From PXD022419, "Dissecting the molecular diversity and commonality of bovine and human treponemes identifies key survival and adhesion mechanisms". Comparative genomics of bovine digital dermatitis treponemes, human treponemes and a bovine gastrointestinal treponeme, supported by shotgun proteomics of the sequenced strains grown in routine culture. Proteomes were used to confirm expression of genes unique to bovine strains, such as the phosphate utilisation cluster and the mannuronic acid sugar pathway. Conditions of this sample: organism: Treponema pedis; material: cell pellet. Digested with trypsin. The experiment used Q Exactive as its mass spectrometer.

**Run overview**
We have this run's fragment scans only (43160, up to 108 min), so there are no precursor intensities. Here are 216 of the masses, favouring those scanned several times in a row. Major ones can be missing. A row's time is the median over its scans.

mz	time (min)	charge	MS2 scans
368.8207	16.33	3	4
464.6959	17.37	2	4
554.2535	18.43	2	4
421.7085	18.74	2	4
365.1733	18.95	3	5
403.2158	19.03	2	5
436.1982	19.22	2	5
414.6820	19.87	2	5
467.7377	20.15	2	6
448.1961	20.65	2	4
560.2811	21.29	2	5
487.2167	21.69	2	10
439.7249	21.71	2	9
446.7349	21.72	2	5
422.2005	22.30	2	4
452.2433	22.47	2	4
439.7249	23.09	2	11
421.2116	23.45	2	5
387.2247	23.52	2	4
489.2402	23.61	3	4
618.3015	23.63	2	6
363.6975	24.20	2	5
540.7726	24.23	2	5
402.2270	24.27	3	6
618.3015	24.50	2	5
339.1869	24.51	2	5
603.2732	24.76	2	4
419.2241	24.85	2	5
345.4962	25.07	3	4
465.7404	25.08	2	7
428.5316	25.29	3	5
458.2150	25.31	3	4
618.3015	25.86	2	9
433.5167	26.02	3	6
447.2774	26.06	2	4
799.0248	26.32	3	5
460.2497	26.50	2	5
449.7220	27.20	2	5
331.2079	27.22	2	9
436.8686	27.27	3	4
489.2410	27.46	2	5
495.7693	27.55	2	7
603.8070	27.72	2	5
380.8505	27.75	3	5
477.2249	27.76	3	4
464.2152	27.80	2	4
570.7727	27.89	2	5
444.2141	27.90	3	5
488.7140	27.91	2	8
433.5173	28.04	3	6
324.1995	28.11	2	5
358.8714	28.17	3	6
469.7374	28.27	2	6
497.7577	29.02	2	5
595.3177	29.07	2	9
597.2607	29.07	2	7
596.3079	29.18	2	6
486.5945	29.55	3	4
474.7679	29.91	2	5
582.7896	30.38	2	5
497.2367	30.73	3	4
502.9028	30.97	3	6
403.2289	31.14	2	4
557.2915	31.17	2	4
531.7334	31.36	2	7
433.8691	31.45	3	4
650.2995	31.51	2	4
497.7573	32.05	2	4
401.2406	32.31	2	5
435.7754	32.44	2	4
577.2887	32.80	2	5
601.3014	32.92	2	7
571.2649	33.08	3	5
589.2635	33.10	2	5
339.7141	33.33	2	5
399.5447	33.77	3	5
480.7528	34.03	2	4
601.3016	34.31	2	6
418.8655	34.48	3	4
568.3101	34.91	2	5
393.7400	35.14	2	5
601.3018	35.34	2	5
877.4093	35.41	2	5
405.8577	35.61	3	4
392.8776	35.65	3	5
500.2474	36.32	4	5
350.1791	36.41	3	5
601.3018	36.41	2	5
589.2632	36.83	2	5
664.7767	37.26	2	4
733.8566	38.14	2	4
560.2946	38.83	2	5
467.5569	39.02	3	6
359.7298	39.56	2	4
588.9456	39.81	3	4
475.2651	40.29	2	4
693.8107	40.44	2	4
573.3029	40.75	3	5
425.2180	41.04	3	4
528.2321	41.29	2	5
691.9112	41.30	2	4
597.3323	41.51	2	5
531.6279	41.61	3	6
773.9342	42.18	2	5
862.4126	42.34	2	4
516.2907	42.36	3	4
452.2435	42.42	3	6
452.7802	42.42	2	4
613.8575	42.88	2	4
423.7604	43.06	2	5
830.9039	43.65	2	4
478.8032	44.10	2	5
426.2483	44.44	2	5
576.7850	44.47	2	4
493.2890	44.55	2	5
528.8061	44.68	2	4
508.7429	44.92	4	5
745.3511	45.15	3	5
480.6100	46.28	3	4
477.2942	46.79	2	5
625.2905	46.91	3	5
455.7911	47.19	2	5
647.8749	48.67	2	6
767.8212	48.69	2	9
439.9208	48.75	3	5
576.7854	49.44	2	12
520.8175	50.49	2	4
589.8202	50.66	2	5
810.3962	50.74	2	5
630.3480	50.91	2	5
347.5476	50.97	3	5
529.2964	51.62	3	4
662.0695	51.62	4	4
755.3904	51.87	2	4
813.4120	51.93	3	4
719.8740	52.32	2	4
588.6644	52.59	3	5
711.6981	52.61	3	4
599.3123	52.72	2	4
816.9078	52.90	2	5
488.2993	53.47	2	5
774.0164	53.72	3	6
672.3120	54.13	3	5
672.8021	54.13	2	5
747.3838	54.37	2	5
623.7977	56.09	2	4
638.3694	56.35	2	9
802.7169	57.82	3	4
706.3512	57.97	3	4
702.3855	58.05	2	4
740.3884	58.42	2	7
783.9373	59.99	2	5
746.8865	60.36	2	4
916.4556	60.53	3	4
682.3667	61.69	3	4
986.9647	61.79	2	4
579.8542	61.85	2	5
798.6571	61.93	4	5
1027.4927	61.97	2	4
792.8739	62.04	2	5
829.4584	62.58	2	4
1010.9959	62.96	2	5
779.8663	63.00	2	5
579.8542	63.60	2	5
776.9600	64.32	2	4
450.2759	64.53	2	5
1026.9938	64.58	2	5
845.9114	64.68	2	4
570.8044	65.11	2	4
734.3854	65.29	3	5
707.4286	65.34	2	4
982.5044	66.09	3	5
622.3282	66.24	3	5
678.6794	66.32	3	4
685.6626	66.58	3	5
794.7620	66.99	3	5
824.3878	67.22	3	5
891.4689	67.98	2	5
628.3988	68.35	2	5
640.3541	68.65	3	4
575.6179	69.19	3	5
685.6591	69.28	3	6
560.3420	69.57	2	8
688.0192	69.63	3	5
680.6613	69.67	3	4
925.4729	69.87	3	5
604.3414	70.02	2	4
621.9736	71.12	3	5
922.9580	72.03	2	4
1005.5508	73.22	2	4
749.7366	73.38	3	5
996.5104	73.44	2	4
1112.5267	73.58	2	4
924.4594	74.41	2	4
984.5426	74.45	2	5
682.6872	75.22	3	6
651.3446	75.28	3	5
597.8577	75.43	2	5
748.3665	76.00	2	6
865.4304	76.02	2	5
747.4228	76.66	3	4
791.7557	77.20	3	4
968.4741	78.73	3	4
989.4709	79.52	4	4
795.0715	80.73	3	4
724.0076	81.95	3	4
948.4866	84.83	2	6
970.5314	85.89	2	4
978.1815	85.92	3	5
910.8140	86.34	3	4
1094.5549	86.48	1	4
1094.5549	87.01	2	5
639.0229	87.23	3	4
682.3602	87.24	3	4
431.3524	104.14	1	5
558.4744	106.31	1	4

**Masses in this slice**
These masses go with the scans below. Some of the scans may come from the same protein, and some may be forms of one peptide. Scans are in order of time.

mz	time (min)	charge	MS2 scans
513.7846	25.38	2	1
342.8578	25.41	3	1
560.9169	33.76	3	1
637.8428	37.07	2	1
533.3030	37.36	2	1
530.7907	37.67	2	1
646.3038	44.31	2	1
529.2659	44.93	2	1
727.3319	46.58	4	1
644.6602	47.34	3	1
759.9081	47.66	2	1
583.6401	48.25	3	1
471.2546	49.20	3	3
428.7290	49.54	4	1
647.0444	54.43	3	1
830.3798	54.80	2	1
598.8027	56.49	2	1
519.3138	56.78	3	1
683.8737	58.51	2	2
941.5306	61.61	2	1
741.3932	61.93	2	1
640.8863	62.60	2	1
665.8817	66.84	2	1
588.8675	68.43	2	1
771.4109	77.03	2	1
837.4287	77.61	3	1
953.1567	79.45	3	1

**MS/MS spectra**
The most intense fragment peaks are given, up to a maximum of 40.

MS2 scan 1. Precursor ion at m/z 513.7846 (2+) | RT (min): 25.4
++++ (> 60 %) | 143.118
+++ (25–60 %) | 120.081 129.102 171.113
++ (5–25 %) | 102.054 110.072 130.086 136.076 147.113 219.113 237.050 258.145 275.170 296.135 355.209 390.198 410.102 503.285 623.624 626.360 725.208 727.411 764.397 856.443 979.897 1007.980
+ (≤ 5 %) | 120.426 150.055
Annotation: 102.054 is imm E, 110.072 is imm H, 129.102 is y(1)-H2O, 130.086 is y(1)-NH3, 143.118 is a(2), 147.113 is y(1), 171.113 is b(2), 296.135 is ASH internal, 355.209 is y(3), 626.360 is y(6), 727.411 is y(7), 856.443 is y(8)
Peptide call: GIETIASHAK [0.99]
Source protein: Methyl-accepting chemotaxis protein (TPE_1794, S6A0N4, Treponema pedis)

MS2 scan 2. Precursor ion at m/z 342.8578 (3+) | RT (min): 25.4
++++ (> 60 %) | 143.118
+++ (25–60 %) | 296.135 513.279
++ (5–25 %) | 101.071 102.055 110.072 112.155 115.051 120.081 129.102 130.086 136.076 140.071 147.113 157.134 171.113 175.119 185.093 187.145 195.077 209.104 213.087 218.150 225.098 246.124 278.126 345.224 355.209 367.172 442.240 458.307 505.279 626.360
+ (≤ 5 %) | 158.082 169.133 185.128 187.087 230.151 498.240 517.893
The same neutral mass as scan 1, at another charge and at about the same time. Recurring here: that scan's b(2), y(1), y(3) and y(6).
Annotation: 102.055 is imm E, 110.072 is imm H, 129.102 is y(1)-H2O, 130.086 is y(1)-NH3, 143.118 is a(2), 147.113 is y(1), 157.134 is IA-CO internal, 171.113 is b(2), 185.128 is IA internal, 209.104 is HA internal, 218.150 is y(2), 225.098 is SH internal, 278.126 is ASH-H2O internal, 296.135 is ASH internal, 355.209 is y(3), 367.172 is ASHA internal, 442.240 is y(4), 513.279 is y(5), 626.360 is y(6)
Peptide call: GIETIASHAK [0.99]
Source protein: Methyl-accepting chemotaxis protein (TPE_1794, S6A0N4, Treponema pedis)

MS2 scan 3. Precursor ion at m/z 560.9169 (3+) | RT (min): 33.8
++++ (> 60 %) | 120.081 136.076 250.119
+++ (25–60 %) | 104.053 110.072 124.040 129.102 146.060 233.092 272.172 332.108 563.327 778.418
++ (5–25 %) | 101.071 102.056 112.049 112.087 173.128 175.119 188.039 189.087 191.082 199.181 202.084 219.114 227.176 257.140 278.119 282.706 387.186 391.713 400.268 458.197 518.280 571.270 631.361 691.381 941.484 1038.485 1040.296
Annotation: 101.071 is imm Q, 102.056 is imm E, 104.053 is imm M, 112.087 is imm R-NH3, 136.076 is imm Y, 175.119 is y(1), 250.119 is a(2), 272.172 is y(2), 278.119 is b(2), 332.108 is SED internal, 400.268 is y(3), 563.327 is y(4), 691.381 is y(5), 778.418 is y(6), 941.484 is y(7), 1038.485 is y(8)-H2O
Peptide call: NYMSEDYSQYKPR [0.99]
Source protein: Lipoprotein (TPE_1915, S6A8T5, Treponema pedis)

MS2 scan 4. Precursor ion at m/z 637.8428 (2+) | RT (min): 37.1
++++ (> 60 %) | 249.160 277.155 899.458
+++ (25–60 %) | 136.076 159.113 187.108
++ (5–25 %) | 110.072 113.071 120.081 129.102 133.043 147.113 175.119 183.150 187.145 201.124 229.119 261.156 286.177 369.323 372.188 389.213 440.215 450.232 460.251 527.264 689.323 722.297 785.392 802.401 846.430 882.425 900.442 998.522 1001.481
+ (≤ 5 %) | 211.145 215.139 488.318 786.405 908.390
Annotation: 129.102 is y(1)-H2O, 136.076 is imm Y, 147.113 is y(1), 183.150 is PL-CO internal, 187.108 is y(2)-NH3, 211.145 is PL internal, 249.160 is a(2), 261.156 is y(3), 277.155 is b(2), 372.188 is y(4)-NH3, 389.213 is y(4), 440.215 is PLND internal, 450.232 is y(9)(2+), 460.251 is y(5), 689.323 is y(7), 785.392 is y(8)-NH3, 802.401 is y(8), 882.425 is y(9)-NH3, 899.458 is y(9), 998.522 is y(10)
Peptide call: IYVPLNDAQGGK [0.99]
Source protein: Lipoprotein (TPE_1915, S6A8T5, Treponema pedis)

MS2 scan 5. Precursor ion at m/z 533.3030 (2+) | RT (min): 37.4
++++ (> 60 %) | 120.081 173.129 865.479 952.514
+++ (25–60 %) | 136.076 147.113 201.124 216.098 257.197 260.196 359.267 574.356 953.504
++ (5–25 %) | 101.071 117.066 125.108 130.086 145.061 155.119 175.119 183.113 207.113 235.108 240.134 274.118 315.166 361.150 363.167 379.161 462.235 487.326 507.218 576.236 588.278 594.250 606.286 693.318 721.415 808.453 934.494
Annotation: 101.071 is imm Q, 117.066 is SG-CO internal, 120.081 is imm F, 130.086 is y(1)-NH3, 145.061 is SG internal, 147.113 is y(1), 173.129 is a(2), 183.113 is b(2)-H2O, 201.124 is b(2), 207.113 is SF-CO internal, 216.098 is SQ internal, 235.108 is SF internal, 240.134 is b(3)-H2O, 260.196 is y(2), 315.166 is SQV internal, 359.267 is y(3), 363.167 is FSQ internal, 379.161 is SGSF internal, 462.235 is FSQV internal, 487.326 is y(4), 574.356 is y(5), 721.415 is y(6), 808.453 is y(7), 865.479 is y(8), 934.494 is y(9)-H2O, 952.514 is y(9)
Peptide call: LSGSFSQVIK [0.99]
Source protein: Thioesterase (TPE_2535, S5ZQS2, Treponema pedis)

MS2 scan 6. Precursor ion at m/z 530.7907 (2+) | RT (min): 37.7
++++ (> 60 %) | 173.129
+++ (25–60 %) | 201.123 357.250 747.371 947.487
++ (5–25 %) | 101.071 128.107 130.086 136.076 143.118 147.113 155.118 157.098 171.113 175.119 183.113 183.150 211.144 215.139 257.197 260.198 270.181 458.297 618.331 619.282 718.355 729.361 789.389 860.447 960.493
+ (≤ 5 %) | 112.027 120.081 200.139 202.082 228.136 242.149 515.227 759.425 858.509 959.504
Annotation: 130.086 is y(1)-NH3, 147.113 is y(1), 173.129 is a(2), 183.113 is b(2)-H2O, 183.150 is PL-CO internal, 201.123 is b(2), 211.144 is PL internal, 260.198 is y(2), 357.250 is y(3), 458.297 is y(4), 618.331 is y(5), 729.361 is y(6)-H2O, 747.371 is y(6), 860.447 is y(7), 947.487 is y(8)
Peptide call: LSIEC(+57.02)TPLK [0.99]
Source protein: Thioesterase (TPE_2535, S5ZQS2, Treponema pedis)

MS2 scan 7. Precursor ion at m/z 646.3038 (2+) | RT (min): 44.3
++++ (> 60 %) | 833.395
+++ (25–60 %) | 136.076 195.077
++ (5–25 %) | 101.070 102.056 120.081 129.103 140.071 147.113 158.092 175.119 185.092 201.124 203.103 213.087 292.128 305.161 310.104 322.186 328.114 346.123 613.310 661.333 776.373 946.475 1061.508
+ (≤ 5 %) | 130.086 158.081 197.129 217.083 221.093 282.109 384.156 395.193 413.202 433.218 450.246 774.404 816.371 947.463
Annotation: 101.070 is imm Q, 102.056 is a(1), 120.081 is imm F, 136.076 is imm Y, 158.092 is y(1)-NH3, 175.119 is y(1), 203.103 is a(2), 213.087 is b(2)-H2O, 217.083 is TD internal, 221.093 is GY internal, 292.128 is YQ internal, 305.161 is y(2)-NH3, 322.186 is y(2), 328.114 is b(3)-H2O, 346.123 is b(3), 384.156 is GYY internal, 433.218 is y(3)-NH3, 450.246 is y(3), 613.310 is y(4), 776.373 is y(5), 816.371 is y(6)-NH3, 833.395 is y(6), 946.475 is y(7), 1061.508 is y(8)
Peptide call: ETDIGYYQFR [0.99]
Source protein: Methyl-accepting chemotaxis protein (TPE_1794, S6A0N4, Treponema pedis)

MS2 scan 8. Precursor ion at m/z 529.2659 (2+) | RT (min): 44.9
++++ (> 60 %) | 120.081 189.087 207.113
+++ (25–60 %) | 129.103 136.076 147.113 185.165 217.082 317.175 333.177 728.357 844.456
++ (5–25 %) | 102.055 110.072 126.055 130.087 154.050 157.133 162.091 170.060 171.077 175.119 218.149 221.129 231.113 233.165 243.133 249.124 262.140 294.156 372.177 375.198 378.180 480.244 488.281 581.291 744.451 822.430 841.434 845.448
Annotation: 102.055 is imm E, 120.081 is imm F, 129.103 is y(1)-H2O, 130.087 is y(1)-NH3, 147.113 is y(1), 189.087 is a(2), 217.082 is b(2), 221.129 is FT-CO internal, 231.113 is FT-H2O internal, 243.133 is EI internal, 249.124 is FT internal, 262.140 is y(2), 333.177 is y(3), 480.244 is y(4), 581.291 is y(5), 728.357 is y(6), 841.434 is y(7)
Peptide call: SEIFTFADK [0.99]
Source protein: Lipoprotein (TPE_1915, S6A8T5, Treponema pedis)

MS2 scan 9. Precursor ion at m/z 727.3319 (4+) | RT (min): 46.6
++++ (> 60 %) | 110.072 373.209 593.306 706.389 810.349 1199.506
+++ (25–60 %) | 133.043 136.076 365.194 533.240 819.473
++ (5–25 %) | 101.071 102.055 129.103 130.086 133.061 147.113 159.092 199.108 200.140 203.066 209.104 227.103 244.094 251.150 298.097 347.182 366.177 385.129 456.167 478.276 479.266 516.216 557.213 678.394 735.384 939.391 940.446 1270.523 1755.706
Annotation: none made
Peptide call: unidentified

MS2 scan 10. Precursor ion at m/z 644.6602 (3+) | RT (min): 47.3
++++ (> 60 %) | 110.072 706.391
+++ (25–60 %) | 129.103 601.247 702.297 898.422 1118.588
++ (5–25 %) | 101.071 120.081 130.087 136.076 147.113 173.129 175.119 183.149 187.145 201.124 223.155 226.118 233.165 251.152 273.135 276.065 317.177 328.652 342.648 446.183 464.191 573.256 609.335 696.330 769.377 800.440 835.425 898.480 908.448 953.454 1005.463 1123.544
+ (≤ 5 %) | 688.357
Annotation: 110.072 is imm H, 120.081 is imm F, 129.103 is y(1)-H2O, 130.087 is y(1)-NH3, 147.113 is y(1), 223.155 is a(2), 251.152 is b(2), 696.330 is b(7), 953.454 is y(7), 1123.544 is y(9)
Peptide call: HISDGSVIAVSDRDWFK [0.90]
Source protein: Methyl-accepting chemotaxis protein (TPE_1794, S6A0N4, Treponema pedis)
Further peaks fit a co-eluting peptide: HYYHTLTVVTDKPISDPSFTVR (4+), giving 175.119 is y(1), 464.191 is b(3), 609.335 is y(5), 702.297 is b(5), 706.391 is y(6), 908.448 is y(8), 1118.588 is y(10)

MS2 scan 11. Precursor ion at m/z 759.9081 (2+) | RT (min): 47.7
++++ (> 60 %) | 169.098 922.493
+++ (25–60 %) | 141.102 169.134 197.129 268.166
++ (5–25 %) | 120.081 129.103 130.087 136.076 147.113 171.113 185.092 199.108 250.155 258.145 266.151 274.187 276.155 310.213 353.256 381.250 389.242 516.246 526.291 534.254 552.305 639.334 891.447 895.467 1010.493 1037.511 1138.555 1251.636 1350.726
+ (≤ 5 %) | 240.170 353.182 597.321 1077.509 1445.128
Annotation: 129.103 is y(1)-H2O, 130.087 is y(1)-NH3, 136.076 is imm Y, 141.102 is a(2), 147.113 is y(1), 169.098 is b(2), 169.134 is PV-CO internal, 185.092 is PS internal, 197.129 is PV internal, 240.170 is a(3), 250.155 is b(3)-H2O, 258.145 is y(2)-H2O, 268.166 is b(3), 276.155 is y(2), 310.213 is PVL internal, 353.256 is a(4), 381.250 is b(4), 389.242 is y(3), 526.291 is PVLTD internal, 534.254 is PSVSY internal, 552.305 is y(4), 597.321 is b(6), 639.334 is y(5), 922.493 is y(8), 1037.511 is y(9), 1138.555 is y(10), 1251.636 is y(11), 1350.726 is y(12)
Peptide call: APVLTDPSVSYLEK [0.99]
Source protein: Methyl-accepting chemotaxis protein (TPE_1794, S6A0N4, Treponema pedis)

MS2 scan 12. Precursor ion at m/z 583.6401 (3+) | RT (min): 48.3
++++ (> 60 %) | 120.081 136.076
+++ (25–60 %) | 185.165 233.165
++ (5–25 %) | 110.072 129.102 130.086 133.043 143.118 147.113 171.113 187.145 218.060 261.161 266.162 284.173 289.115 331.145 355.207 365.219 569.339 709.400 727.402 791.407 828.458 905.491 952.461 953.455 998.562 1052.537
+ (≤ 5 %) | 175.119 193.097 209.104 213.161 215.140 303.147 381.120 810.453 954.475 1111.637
Annotation: 110.072 is imm H, 129.102 is y(1)-H2O, 130.086 is y(1)-NH3, 133.043 is imm C(cam), 136.076 is imm Y, 143.118 is GI-CO internal, 147.113 is y(1), 171.113 is GI internal, 187.145 is LT-CO internal, 209.104 is AH internal, 215.140 is LT internal, 218.060 is C(+57.02)G internal, 266.162 is y(2)-H2O, 284.173 is y(2), 331.145 is C(+57.02)GI internal, 355.207 is y(3), 381.120 is GYC(+57.02) internal, 569.339 is y(5), 709.400 is y(7)-H2O, 727.402 is y(7), 810.453 is y(8)-H2O, 828.458 is y(8), 998.562 is y(10), 1111.637 is y(11)
Peptide call: SGYC(+57.02)GILGLTGTTIAHK [0.99]
Source protein: Methyl-accepting chemotaxis protein (TPE_1794, S6A0N4, Treponema pedis)

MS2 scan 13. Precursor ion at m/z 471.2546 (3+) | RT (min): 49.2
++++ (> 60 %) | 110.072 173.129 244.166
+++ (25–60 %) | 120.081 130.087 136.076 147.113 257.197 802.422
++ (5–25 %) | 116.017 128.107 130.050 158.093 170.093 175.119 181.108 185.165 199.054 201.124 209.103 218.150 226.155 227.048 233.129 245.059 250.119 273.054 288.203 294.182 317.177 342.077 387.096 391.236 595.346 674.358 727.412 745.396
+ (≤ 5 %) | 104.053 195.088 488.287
Annotation: 110.072 is imm H, 158.093 is y(1)-NH3, 173.129 is a(2), 175.119 is y(1), 201.124 is b(2), 288.203 is y(2), 488.287 is y(4), 674.358 is y(5), 745.396 is y(6), 802.422 is y(7)
Peptide call: SLLSAHGAWAELR as its M+1 isotope [0.99]
Source protein: Lipoprotein (TPE_1915, S6A8T5, Treponema pedis)

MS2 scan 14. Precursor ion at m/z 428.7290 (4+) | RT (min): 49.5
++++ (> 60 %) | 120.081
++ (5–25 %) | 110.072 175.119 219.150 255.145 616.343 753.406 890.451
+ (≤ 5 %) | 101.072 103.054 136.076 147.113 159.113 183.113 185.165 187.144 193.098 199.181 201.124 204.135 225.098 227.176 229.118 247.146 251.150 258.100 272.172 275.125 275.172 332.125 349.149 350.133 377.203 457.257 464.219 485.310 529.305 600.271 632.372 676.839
Annotation: 110.072 is imm H, 120.081 is imm F, 175.119 is y(1), 201.124 is LD-CO internal, 219.150 is a(2), 225.098 is HS internal, 229.118 is LD internal, 247.146 is b(2), 251.150 is IH internal, 255.145 is y(2)-NH3, 272.172 is y(2), 275.125 is HH internal, 332.125 is DSF-H2O internal, 350.133 is DSF internal, 377.203 is y(7)(2+), 529.305 is y(5), 616.343 is y(6), 676.839 is y(12)(2+), 753.406 is y(7), 890.451 is y(8)
Peptide call: FVLDSFIHHSVSAPR [0.99]
Source protein: Lipoprotein (TPE_1915, S6A8T5, Treponema pedis)

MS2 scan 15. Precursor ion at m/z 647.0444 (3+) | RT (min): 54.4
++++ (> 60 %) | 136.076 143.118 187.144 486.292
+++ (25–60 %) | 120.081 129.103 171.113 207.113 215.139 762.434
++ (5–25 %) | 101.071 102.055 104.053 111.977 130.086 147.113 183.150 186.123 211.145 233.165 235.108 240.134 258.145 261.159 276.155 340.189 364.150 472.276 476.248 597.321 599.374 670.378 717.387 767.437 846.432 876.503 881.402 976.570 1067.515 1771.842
Annotation: 102.055 is imm E, 129.103 is y(1)-H2O, 130.086 is y(1)-NH3, 136.076 is imm Y, 143.118 is a(2), 147.113 is y(1), 171.113 is b(2), 183.150 is LP-CO internal, 187.144 is TI-CO internal, 211.145 is LP internal, 215.139 is TI internal, 258.145 is y(2)-H2O, 276.155 is y(2), 340.189 is PLE internal, 486.292 is y(4), 599.374 is y(5), 670.378 is b(6), 762.434 is y(6), 767.437 is b(7), 876.503 is y(15)-NH3(2+), 976.570 is y(8)
Peptide call: AVLEKEPPVTIYLPLEK [0.99]
Source protein: Lipoprotein (TPE_1915, S6A8T5, Treponema pedis)

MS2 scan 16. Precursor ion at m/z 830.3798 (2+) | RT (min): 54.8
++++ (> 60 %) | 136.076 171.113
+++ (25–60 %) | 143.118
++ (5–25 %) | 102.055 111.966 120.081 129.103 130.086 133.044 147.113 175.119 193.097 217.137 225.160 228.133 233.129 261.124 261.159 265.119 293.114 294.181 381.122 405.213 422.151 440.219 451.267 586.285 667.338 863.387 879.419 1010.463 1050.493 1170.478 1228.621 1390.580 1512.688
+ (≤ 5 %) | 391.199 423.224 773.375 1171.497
Annotation: 102.055 is imm E, 120.081 is imm F, 129.103 is y(1)-H2O, 130.086 is y(1)-NH3, 133.044 is imm C(cam), 136.076 is imm Y, 143.118 is a(2), 147.113 is y(1), 171.113 is b(2), 228.133 is AVG internal, 265.119 is YE-CO internal, 293.114 is YE internal, 294.181 is y(2), 381.122 is GYC(+57.02) internal, 391.199 is AVGY internal, 405.213 is y(3)-H2O, 422.151 is C(+57.02)FN internal, 423.224 is y(3), 586.285 is y(4), 863.387 is y(6), 1010.463 is y(7), 1390.580 is y(10)
Peptide call: VAVGYC(+57.02)FNYYEFK [0.99]
Source protein: Lipoprotein (TPE_1915, S6A8T5, Treponema pedis)

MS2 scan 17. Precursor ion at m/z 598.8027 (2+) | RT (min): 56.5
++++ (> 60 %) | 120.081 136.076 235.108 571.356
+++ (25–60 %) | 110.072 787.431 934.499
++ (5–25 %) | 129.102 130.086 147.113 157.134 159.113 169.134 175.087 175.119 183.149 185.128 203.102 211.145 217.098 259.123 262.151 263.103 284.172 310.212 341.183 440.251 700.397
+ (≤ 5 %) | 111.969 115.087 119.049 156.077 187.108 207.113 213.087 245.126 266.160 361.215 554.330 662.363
Annotation: 120.081 is imm F, 159.113 is VS-CO internal, 175.119 is y(1), 183.149 is PL-CO internal, 187.108 is VS internal, 211.145 is PL internal, 235.108 is a(2), 245.126 is y(2)-NH3, 262.151 is y(2), 263.103 is b(2), 310.212 is PLV internal, 361.215 is y(3), 554.330 is y(5)-NH3, 571.356 is y(5), 700.397 is y(6), 787.431 is y(7), 934.499 is y(8)
Peptide call: DFFSEPLVSR [0.99]
Source protein: Methyl-accepting chemotaxis protein (TPE_1794, S6A0N4, Treponema pedis)

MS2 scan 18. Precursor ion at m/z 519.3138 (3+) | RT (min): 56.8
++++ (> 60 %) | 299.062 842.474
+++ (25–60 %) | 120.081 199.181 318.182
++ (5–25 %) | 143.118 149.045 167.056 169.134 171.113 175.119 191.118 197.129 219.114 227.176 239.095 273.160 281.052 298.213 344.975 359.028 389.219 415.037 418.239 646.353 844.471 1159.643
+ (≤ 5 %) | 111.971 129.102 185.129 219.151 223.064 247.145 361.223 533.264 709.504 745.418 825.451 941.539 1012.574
Annotation: 120.081 is imm F, 143.118 is AV-CO internal, 169.134 is VP-CO internal, 171.113 is AV internal, 175.119 is y(1), 185.129 is IA internal, 191.118 is FA-CO internal, 197.129 is VP internal, 199.181 is a(2), 219.114 is FA internal, 219.151 is VF-CO internal, 227.176 is b(2), 247.145 is VF internal, 298.213 is b(3), 318.182 is AVF internal, 389.219 is AVFA internal, 418.239 is y(3), 533.264 is y(4), 646.353 is y(5), 745.418 is y(6), 825.451 is y(7)-NH3, 842.474 is y(7), 941.539 is y(8), 1012.574 is y(9), 1159.643 is y(10)
Peptide call: IIAVFAVPVLDKDR [0.99]
Source protein: Methyl-accepting chemotaxis protein (TPE_1794, S6A0N4, Treponema pedis)

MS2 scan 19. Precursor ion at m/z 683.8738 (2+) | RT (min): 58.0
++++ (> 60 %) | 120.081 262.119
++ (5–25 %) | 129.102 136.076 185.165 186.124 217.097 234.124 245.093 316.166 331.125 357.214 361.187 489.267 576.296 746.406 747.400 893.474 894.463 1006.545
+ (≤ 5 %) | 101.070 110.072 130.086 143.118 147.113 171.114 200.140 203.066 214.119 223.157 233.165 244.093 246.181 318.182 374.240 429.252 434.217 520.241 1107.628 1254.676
Annotation: 101.070 is imm Q, 120.081 is imm F, 129.102 is y(1)-H2O, 130.086 is y(1)-NH3, 143.118 is GL-CO internal, 147.113 is y(1), 171.114 is GL internal, 186.124 is NV-CO internal, 203.066 is SD internal, 214.119 is NV internal, 234.124 is a(2), 244.093 is DQ internal, 245.093 is b(2)-NH3, 246.181 is y(2), 262.119 is b(2), 318.182 is IFG internal, 331.125 is SDQ internal, 357.214 is y(3)-NH3, 361.187 is b(3), 374.240 is y(3), 489.267 is y(4), 576.296 is y(5), 746.406 is y(7), 893.474 is y(8)
Peptide call: FNVIFGLSDQVK [0.99]
Source protein: Methyl-accepting chemotaxis protein (TPE_1794, S6A0N4, Treponema pedis)

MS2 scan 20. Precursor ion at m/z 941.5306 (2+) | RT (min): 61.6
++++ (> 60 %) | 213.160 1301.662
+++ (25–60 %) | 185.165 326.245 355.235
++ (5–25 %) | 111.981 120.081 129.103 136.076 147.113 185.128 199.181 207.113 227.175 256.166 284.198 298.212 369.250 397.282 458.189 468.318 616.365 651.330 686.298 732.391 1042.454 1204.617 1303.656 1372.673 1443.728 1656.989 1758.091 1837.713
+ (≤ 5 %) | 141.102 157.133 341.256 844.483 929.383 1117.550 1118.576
Annotation: 129.103 is y(1)-H2O, 147.113 is y(1), 157.133 is IA-CO internal, 185.128 is IA internal, 185.165 is a(2), 199.181 is LI-CO internal, 213.160 is b(2), 227.175 is LI internal, 256.166 is IAA internal, 298.212 is LIA internal, 326.245 is b(3), 369.250 is LIAA internal, 397.282 is VLIA internal, 458.189 is PSGSE internal, 616.365 is y(5), 651.330 is y(12)(2+), 844.483 is y(7), 1204.617 is y(11), 1301.662 is y(12), 1372.673 is y(13), 1443.728 is y(14)
Peptide call: IVLIAAPSGSELDENLLK [0.99]
Source protein: Lipoprotein (TPE_1915, S6A8T5, Treponema pedis)

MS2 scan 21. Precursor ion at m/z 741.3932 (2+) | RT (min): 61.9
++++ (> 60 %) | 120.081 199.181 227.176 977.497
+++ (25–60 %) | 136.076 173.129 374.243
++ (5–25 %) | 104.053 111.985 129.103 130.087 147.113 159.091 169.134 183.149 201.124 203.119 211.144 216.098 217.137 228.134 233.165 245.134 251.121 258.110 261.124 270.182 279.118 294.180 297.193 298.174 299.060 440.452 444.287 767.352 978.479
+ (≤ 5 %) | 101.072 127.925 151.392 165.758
Annotation: 101.072 is imm Q, 104.053 is imm M, 120.081 is imm F, 129.103 is y(1)-H2O, 130.087 is y(1)-NH3, 147.113 is y(1), 173.129 is LS-CO internal, 183.149 is PL-CO internal, 199.181 is a(2), 201.124 is LS internal, 211.144 is PL internal, 216.098 is SQ internal, 227.176 is b(2), 251.121 is FM-CO internal, 258.110 is QE internal, 279.118 is FM internal, 294.180 is y(2), 298.174 is PLS internal, 374.243 is b(3), 767.352 is y(6), 977.497 is y(8)
Peptide call: LIFMPLSQEEFK [0.99]
Source protein: Lipoprotein (TPE_1915, S6A8T5, Treponema pedis)

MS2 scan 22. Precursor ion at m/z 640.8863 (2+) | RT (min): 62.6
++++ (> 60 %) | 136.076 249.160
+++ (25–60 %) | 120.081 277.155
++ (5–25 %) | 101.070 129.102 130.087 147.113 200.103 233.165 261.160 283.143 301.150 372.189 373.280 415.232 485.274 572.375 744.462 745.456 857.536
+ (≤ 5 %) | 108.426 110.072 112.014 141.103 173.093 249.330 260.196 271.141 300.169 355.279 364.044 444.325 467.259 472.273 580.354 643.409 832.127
Annotation: 101.070 is imm Q, 120.081 is imm F, 129.102 is y(1)-H2O, 130.087 is y(1)-NH3, 136.076 is imm Y, 147.113 is y(1), 173.093 is TA internal, 200.103 is AQ internal, 233.165 is FL-CO internal, 249.160 is a(2), 260.196 is y(2), 261.160 is FL internal, 271.141 is AQA internal, 277.155 is b(2), 301.150 is TAQ internal, 372.189 is TAQA internal, 373.280 is y(3), 444.325 is y(4), 572.375 is y(5), 643.409 is y(6), 744.462 is y(7), 857.536 is y(8)
Peptide call: LYFLTAQALLK [0.99]
Source protein: Lipoprotein (TPE_1915, S6A8T5, Treponema pedis)

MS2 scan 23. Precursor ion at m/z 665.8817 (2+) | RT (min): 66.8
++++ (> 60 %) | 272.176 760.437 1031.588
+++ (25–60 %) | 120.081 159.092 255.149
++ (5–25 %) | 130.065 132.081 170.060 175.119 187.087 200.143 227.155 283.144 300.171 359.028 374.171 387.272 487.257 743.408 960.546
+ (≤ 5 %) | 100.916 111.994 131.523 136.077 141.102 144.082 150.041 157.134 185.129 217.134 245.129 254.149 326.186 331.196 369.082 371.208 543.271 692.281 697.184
Annotation: 120.081 is imm F, 157.134 is IA-CO internal, 159.092 is imm W, 175.119 is y(1), 185.129 is IA internal, 217.134 is PF-CO internal, 245.129 is PF internal, 272.176 is a(2), 300.171 is b(2), 371.208 is b(3), 374.171 is PFE internal, 387.272 is y(3), 487.257 is IPFE internal, 743.408 is y(6)-NH3, 760.437 is y(6), 960.546 is y(8), 1031.588 is y(9)
Peptide call: WIASIPFELVR [0.99]
Source protein: Lipoprotein (TPE_1915, S6A8T5, Treponema pedis)

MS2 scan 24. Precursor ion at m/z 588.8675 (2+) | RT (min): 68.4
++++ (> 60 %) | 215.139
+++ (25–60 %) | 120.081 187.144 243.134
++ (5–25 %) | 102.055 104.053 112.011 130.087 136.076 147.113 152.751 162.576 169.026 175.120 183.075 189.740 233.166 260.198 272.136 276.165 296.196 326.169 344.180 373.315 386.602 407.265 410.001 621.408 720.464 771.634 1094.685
Annotation: 102.055 is imm E, 120.081 is imm F, 130.087 is y(1)-NH3, 147.113 is y(1), 215.139 is a(2), 243.134 is b(2), 260.198 is y(2), 326.169 is b(3)-H2O, 344.180 is b(3), 407.265 is y(3), 720.464 is y(6)
Peptide call: LETLVTLFLK [0.99]
Source protein: Lipoprotein (TPE_1915, S6A8T5, Treponema pedis)

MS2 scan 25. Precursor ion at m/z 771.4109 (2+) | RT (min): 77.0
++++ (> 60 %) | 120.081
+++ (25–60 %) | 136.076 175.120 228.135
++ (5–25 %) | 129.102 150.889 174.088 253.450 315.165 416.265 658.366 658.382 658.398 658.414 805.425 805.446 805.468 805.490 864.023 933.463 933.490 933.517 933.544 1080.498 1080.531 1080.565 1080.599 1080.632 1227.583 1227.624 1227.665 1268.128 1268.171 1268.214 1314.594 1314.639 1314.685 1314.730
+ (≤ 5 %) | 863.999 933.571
Annotation: 120.081 is imm F, 175.120 is y(1), 228.135 is b(2), 315.165 is b(3), 416.265 is y(4), 658.382 is y(6), 805.446 is y(7), 933.517 is y(8), 1080.599 is y(9), 1227.665 is y(10), 1314.685 is y(11)
Peptide call: INSFFQFLEGIAR [0.99]
Source protein: Methyl-accepting chemotaxis protein (TPE_1794, S6A0N4, Treponema pedis)

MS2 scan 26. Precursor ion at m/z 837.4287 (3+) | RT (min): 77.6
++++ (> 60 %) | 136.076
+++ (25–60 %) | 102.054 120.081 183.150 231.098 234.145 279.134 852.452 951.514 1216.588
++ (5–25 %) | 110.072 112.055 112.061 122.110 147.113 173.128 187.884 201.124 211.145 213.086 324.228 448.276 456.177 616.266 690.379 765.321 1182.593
Annotation: 102.054 is imm E, 120.081 is imm F, 136.076 is imm Y, 147.113 is y(1), 173.128 is VT-CO internal, 183.150 is a(2), 201.124 is VT internal, 211.145 is b(2), 213.086 is TE-H2O internal, 231.098 is TE internal, 234.145 is y(2), 324.228 is b(3), 448.276 is y(4), 690.379 is y(6), 852.452 is b(8), 951.514 is b(9), 1216.588 is y(10)
Peptide call: LPLIGNDEVTELSEYFNQTISK [0.90]
Source protein: Methyl-accepting chemotaxis protein (TPE_1794, S6A0N4, Treponema pedis)

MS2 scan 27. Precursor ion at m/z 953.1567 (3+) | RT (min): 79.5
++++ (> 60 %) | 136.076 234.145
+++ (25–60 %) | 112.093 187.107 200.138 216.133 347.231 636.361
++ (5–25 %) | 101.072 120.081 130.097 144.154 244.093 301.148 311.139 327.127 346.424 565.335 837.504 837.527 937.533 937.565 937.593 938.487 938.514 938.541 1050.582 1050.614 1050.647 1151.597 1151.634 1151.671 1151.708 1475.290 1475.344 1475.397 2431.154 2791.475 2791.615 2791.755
Annotation: 101.072 is imm Q, 120.081 is imm F, 136.076 is imm Y, 187.107 is b(2), 216.133 is y(2)-H2O, 234.145 is y(2), 244.093 is EN internal, 301.148 is TAQ internal, 347.231 is y(3), 565.335 is y(5), 636.361 is y(6), 937.533 is y(9), 1050.614 is y(10), 1151.671 is y(11)
Peptide call: VSSQENILETAQYNETLTSIAAFLSK [0.90]
Source protein: Methyl-accepting chemotaxis protein (TPE_1794, S6A0N4, Treponema pedis)

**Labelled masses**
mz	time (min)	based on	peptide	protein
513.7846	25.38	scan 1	GIETIASHAK	Methyl-accepting chemotaxis protein (S6A0N4)
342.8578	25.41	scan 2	GIETIASHAK	Methyl-accepting chemotaxis protein (S6A0N4)
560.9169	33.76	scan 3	NYMSEDYSQYKPR	Lipoprotein (S6A8T5)
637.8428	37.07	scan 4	IYVPLNDAQGGK	Lipoprotein (S6A8T5)
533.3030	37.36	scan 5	LSGSFSQVIK	Thioesterase (S5ZQS2)
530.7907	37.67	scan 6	LSIEC(+57.02)TPLK	Thioesterase (S5ZQS2)
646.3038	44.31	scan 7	ETDIGYYQFR	Methyl-accepting chemotaxis protein (S6A0N4)
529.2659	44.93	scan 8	SEIFTFADK	Lipoprotein (S6A8T5)
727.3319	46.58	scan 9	unlabelled	-
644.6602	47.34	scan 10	HISDGSVIAVSDRDWFK	Methyl-accepting chemotaxis protein (S6A0N4)
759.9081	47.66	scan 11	APVLTDPSVSYLEK	Methyl-accepting chemotaxis protein (S6A0N4)
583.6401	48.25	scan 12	SGYC(+57.02)GILGLTGTTIAHK	Methyl-accepting chemotaxis protein (S6A0N4)
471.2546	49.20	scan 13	SLLSAHGAWAELR as its M+1 isotope	Lipoprotein (S6A8T5)
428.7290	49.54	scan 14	FVLDSFIHHSVSAPR	Lipoprotein (S6A8T5)
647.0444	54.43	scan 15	AVLEKEPPVTIYLPLEK	Lipoprotein (S6A8T5)
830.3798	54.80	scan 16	VAVGYC(+57.02)FNYYEFK	Lipoprotein (S6A8T5)
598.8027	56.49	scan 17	DFFSEPLVSR	Methyl-accepting chemotaxis protein (S6A0N4)
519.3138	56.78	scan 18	IIAVFAVPVLDKDR	Methyl-accepting chemotaxis protein (S6A0N4)
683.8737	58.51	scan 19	FNVIFGLSDQVK	Methyl-accepting chemotaxis protein (S6A0N4)
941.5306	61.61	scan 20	IVLIAAPSGSELDENLLK	Lipoprotein (S6A8T5)
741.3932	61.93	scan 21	LIFMPLSQEEFK	Lipoprotein (S6A8T5)
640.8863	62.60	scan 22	LYFLTAQALLK	Lipoprotein (S6A8T5)
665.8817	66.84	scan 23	WIASIPFELVR	Lipoprotein (S6A8T5)
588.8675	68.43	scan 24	LETLVTLFLK	Lipoprotein (S6A8T5)
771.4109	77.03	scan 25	INSFFQFLEGIAR	Methyl-accepting chemotaxis protein (S6A0N4)
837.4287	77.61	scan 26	LPLIGNDEVTELSEYFNQTISK	Methyl-accepting chemotaxis protein (S6A0N4)
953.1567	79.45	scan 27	VSSQENILETAQYNETLTSIAAFLSK	Methyl-accepting chemotaxis protein (S6A0N4)

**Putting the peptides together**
- Scans 1, 2, 7, 10, 11, 12, 17, 18, 19, 25, 26 and 27: 11 peptides of Methyl-accepting chemotaxis protein (TPE_1794, S6A0N4, Treponema pedis). These scans cover residues 85-111, 138-154, 161-170, 176-189, 216-232, 237-262, 268-287, 362-383 and 605-616 of its 722 residues.
- Scans 3, 4, 8, 13, 14, 15, 16, 20, 21, 22, 23 and 24: 12 peptides of Lipoprotein (TPE_1915, S6A8T5, Treponema pedis). These scans cover residues 76-92, 108-119, 330-339, 362-372, 423-444, 606-620, 719-731, 832-860, 887-898 and 900-912 of its 954 residues.
- Scans 5 and 6: 2 peptides of Thioesterase (TPE_2535, S5ZQS2, Treponema pedis). These scans cover residues 89-97 and 101-110 of its 147 residues.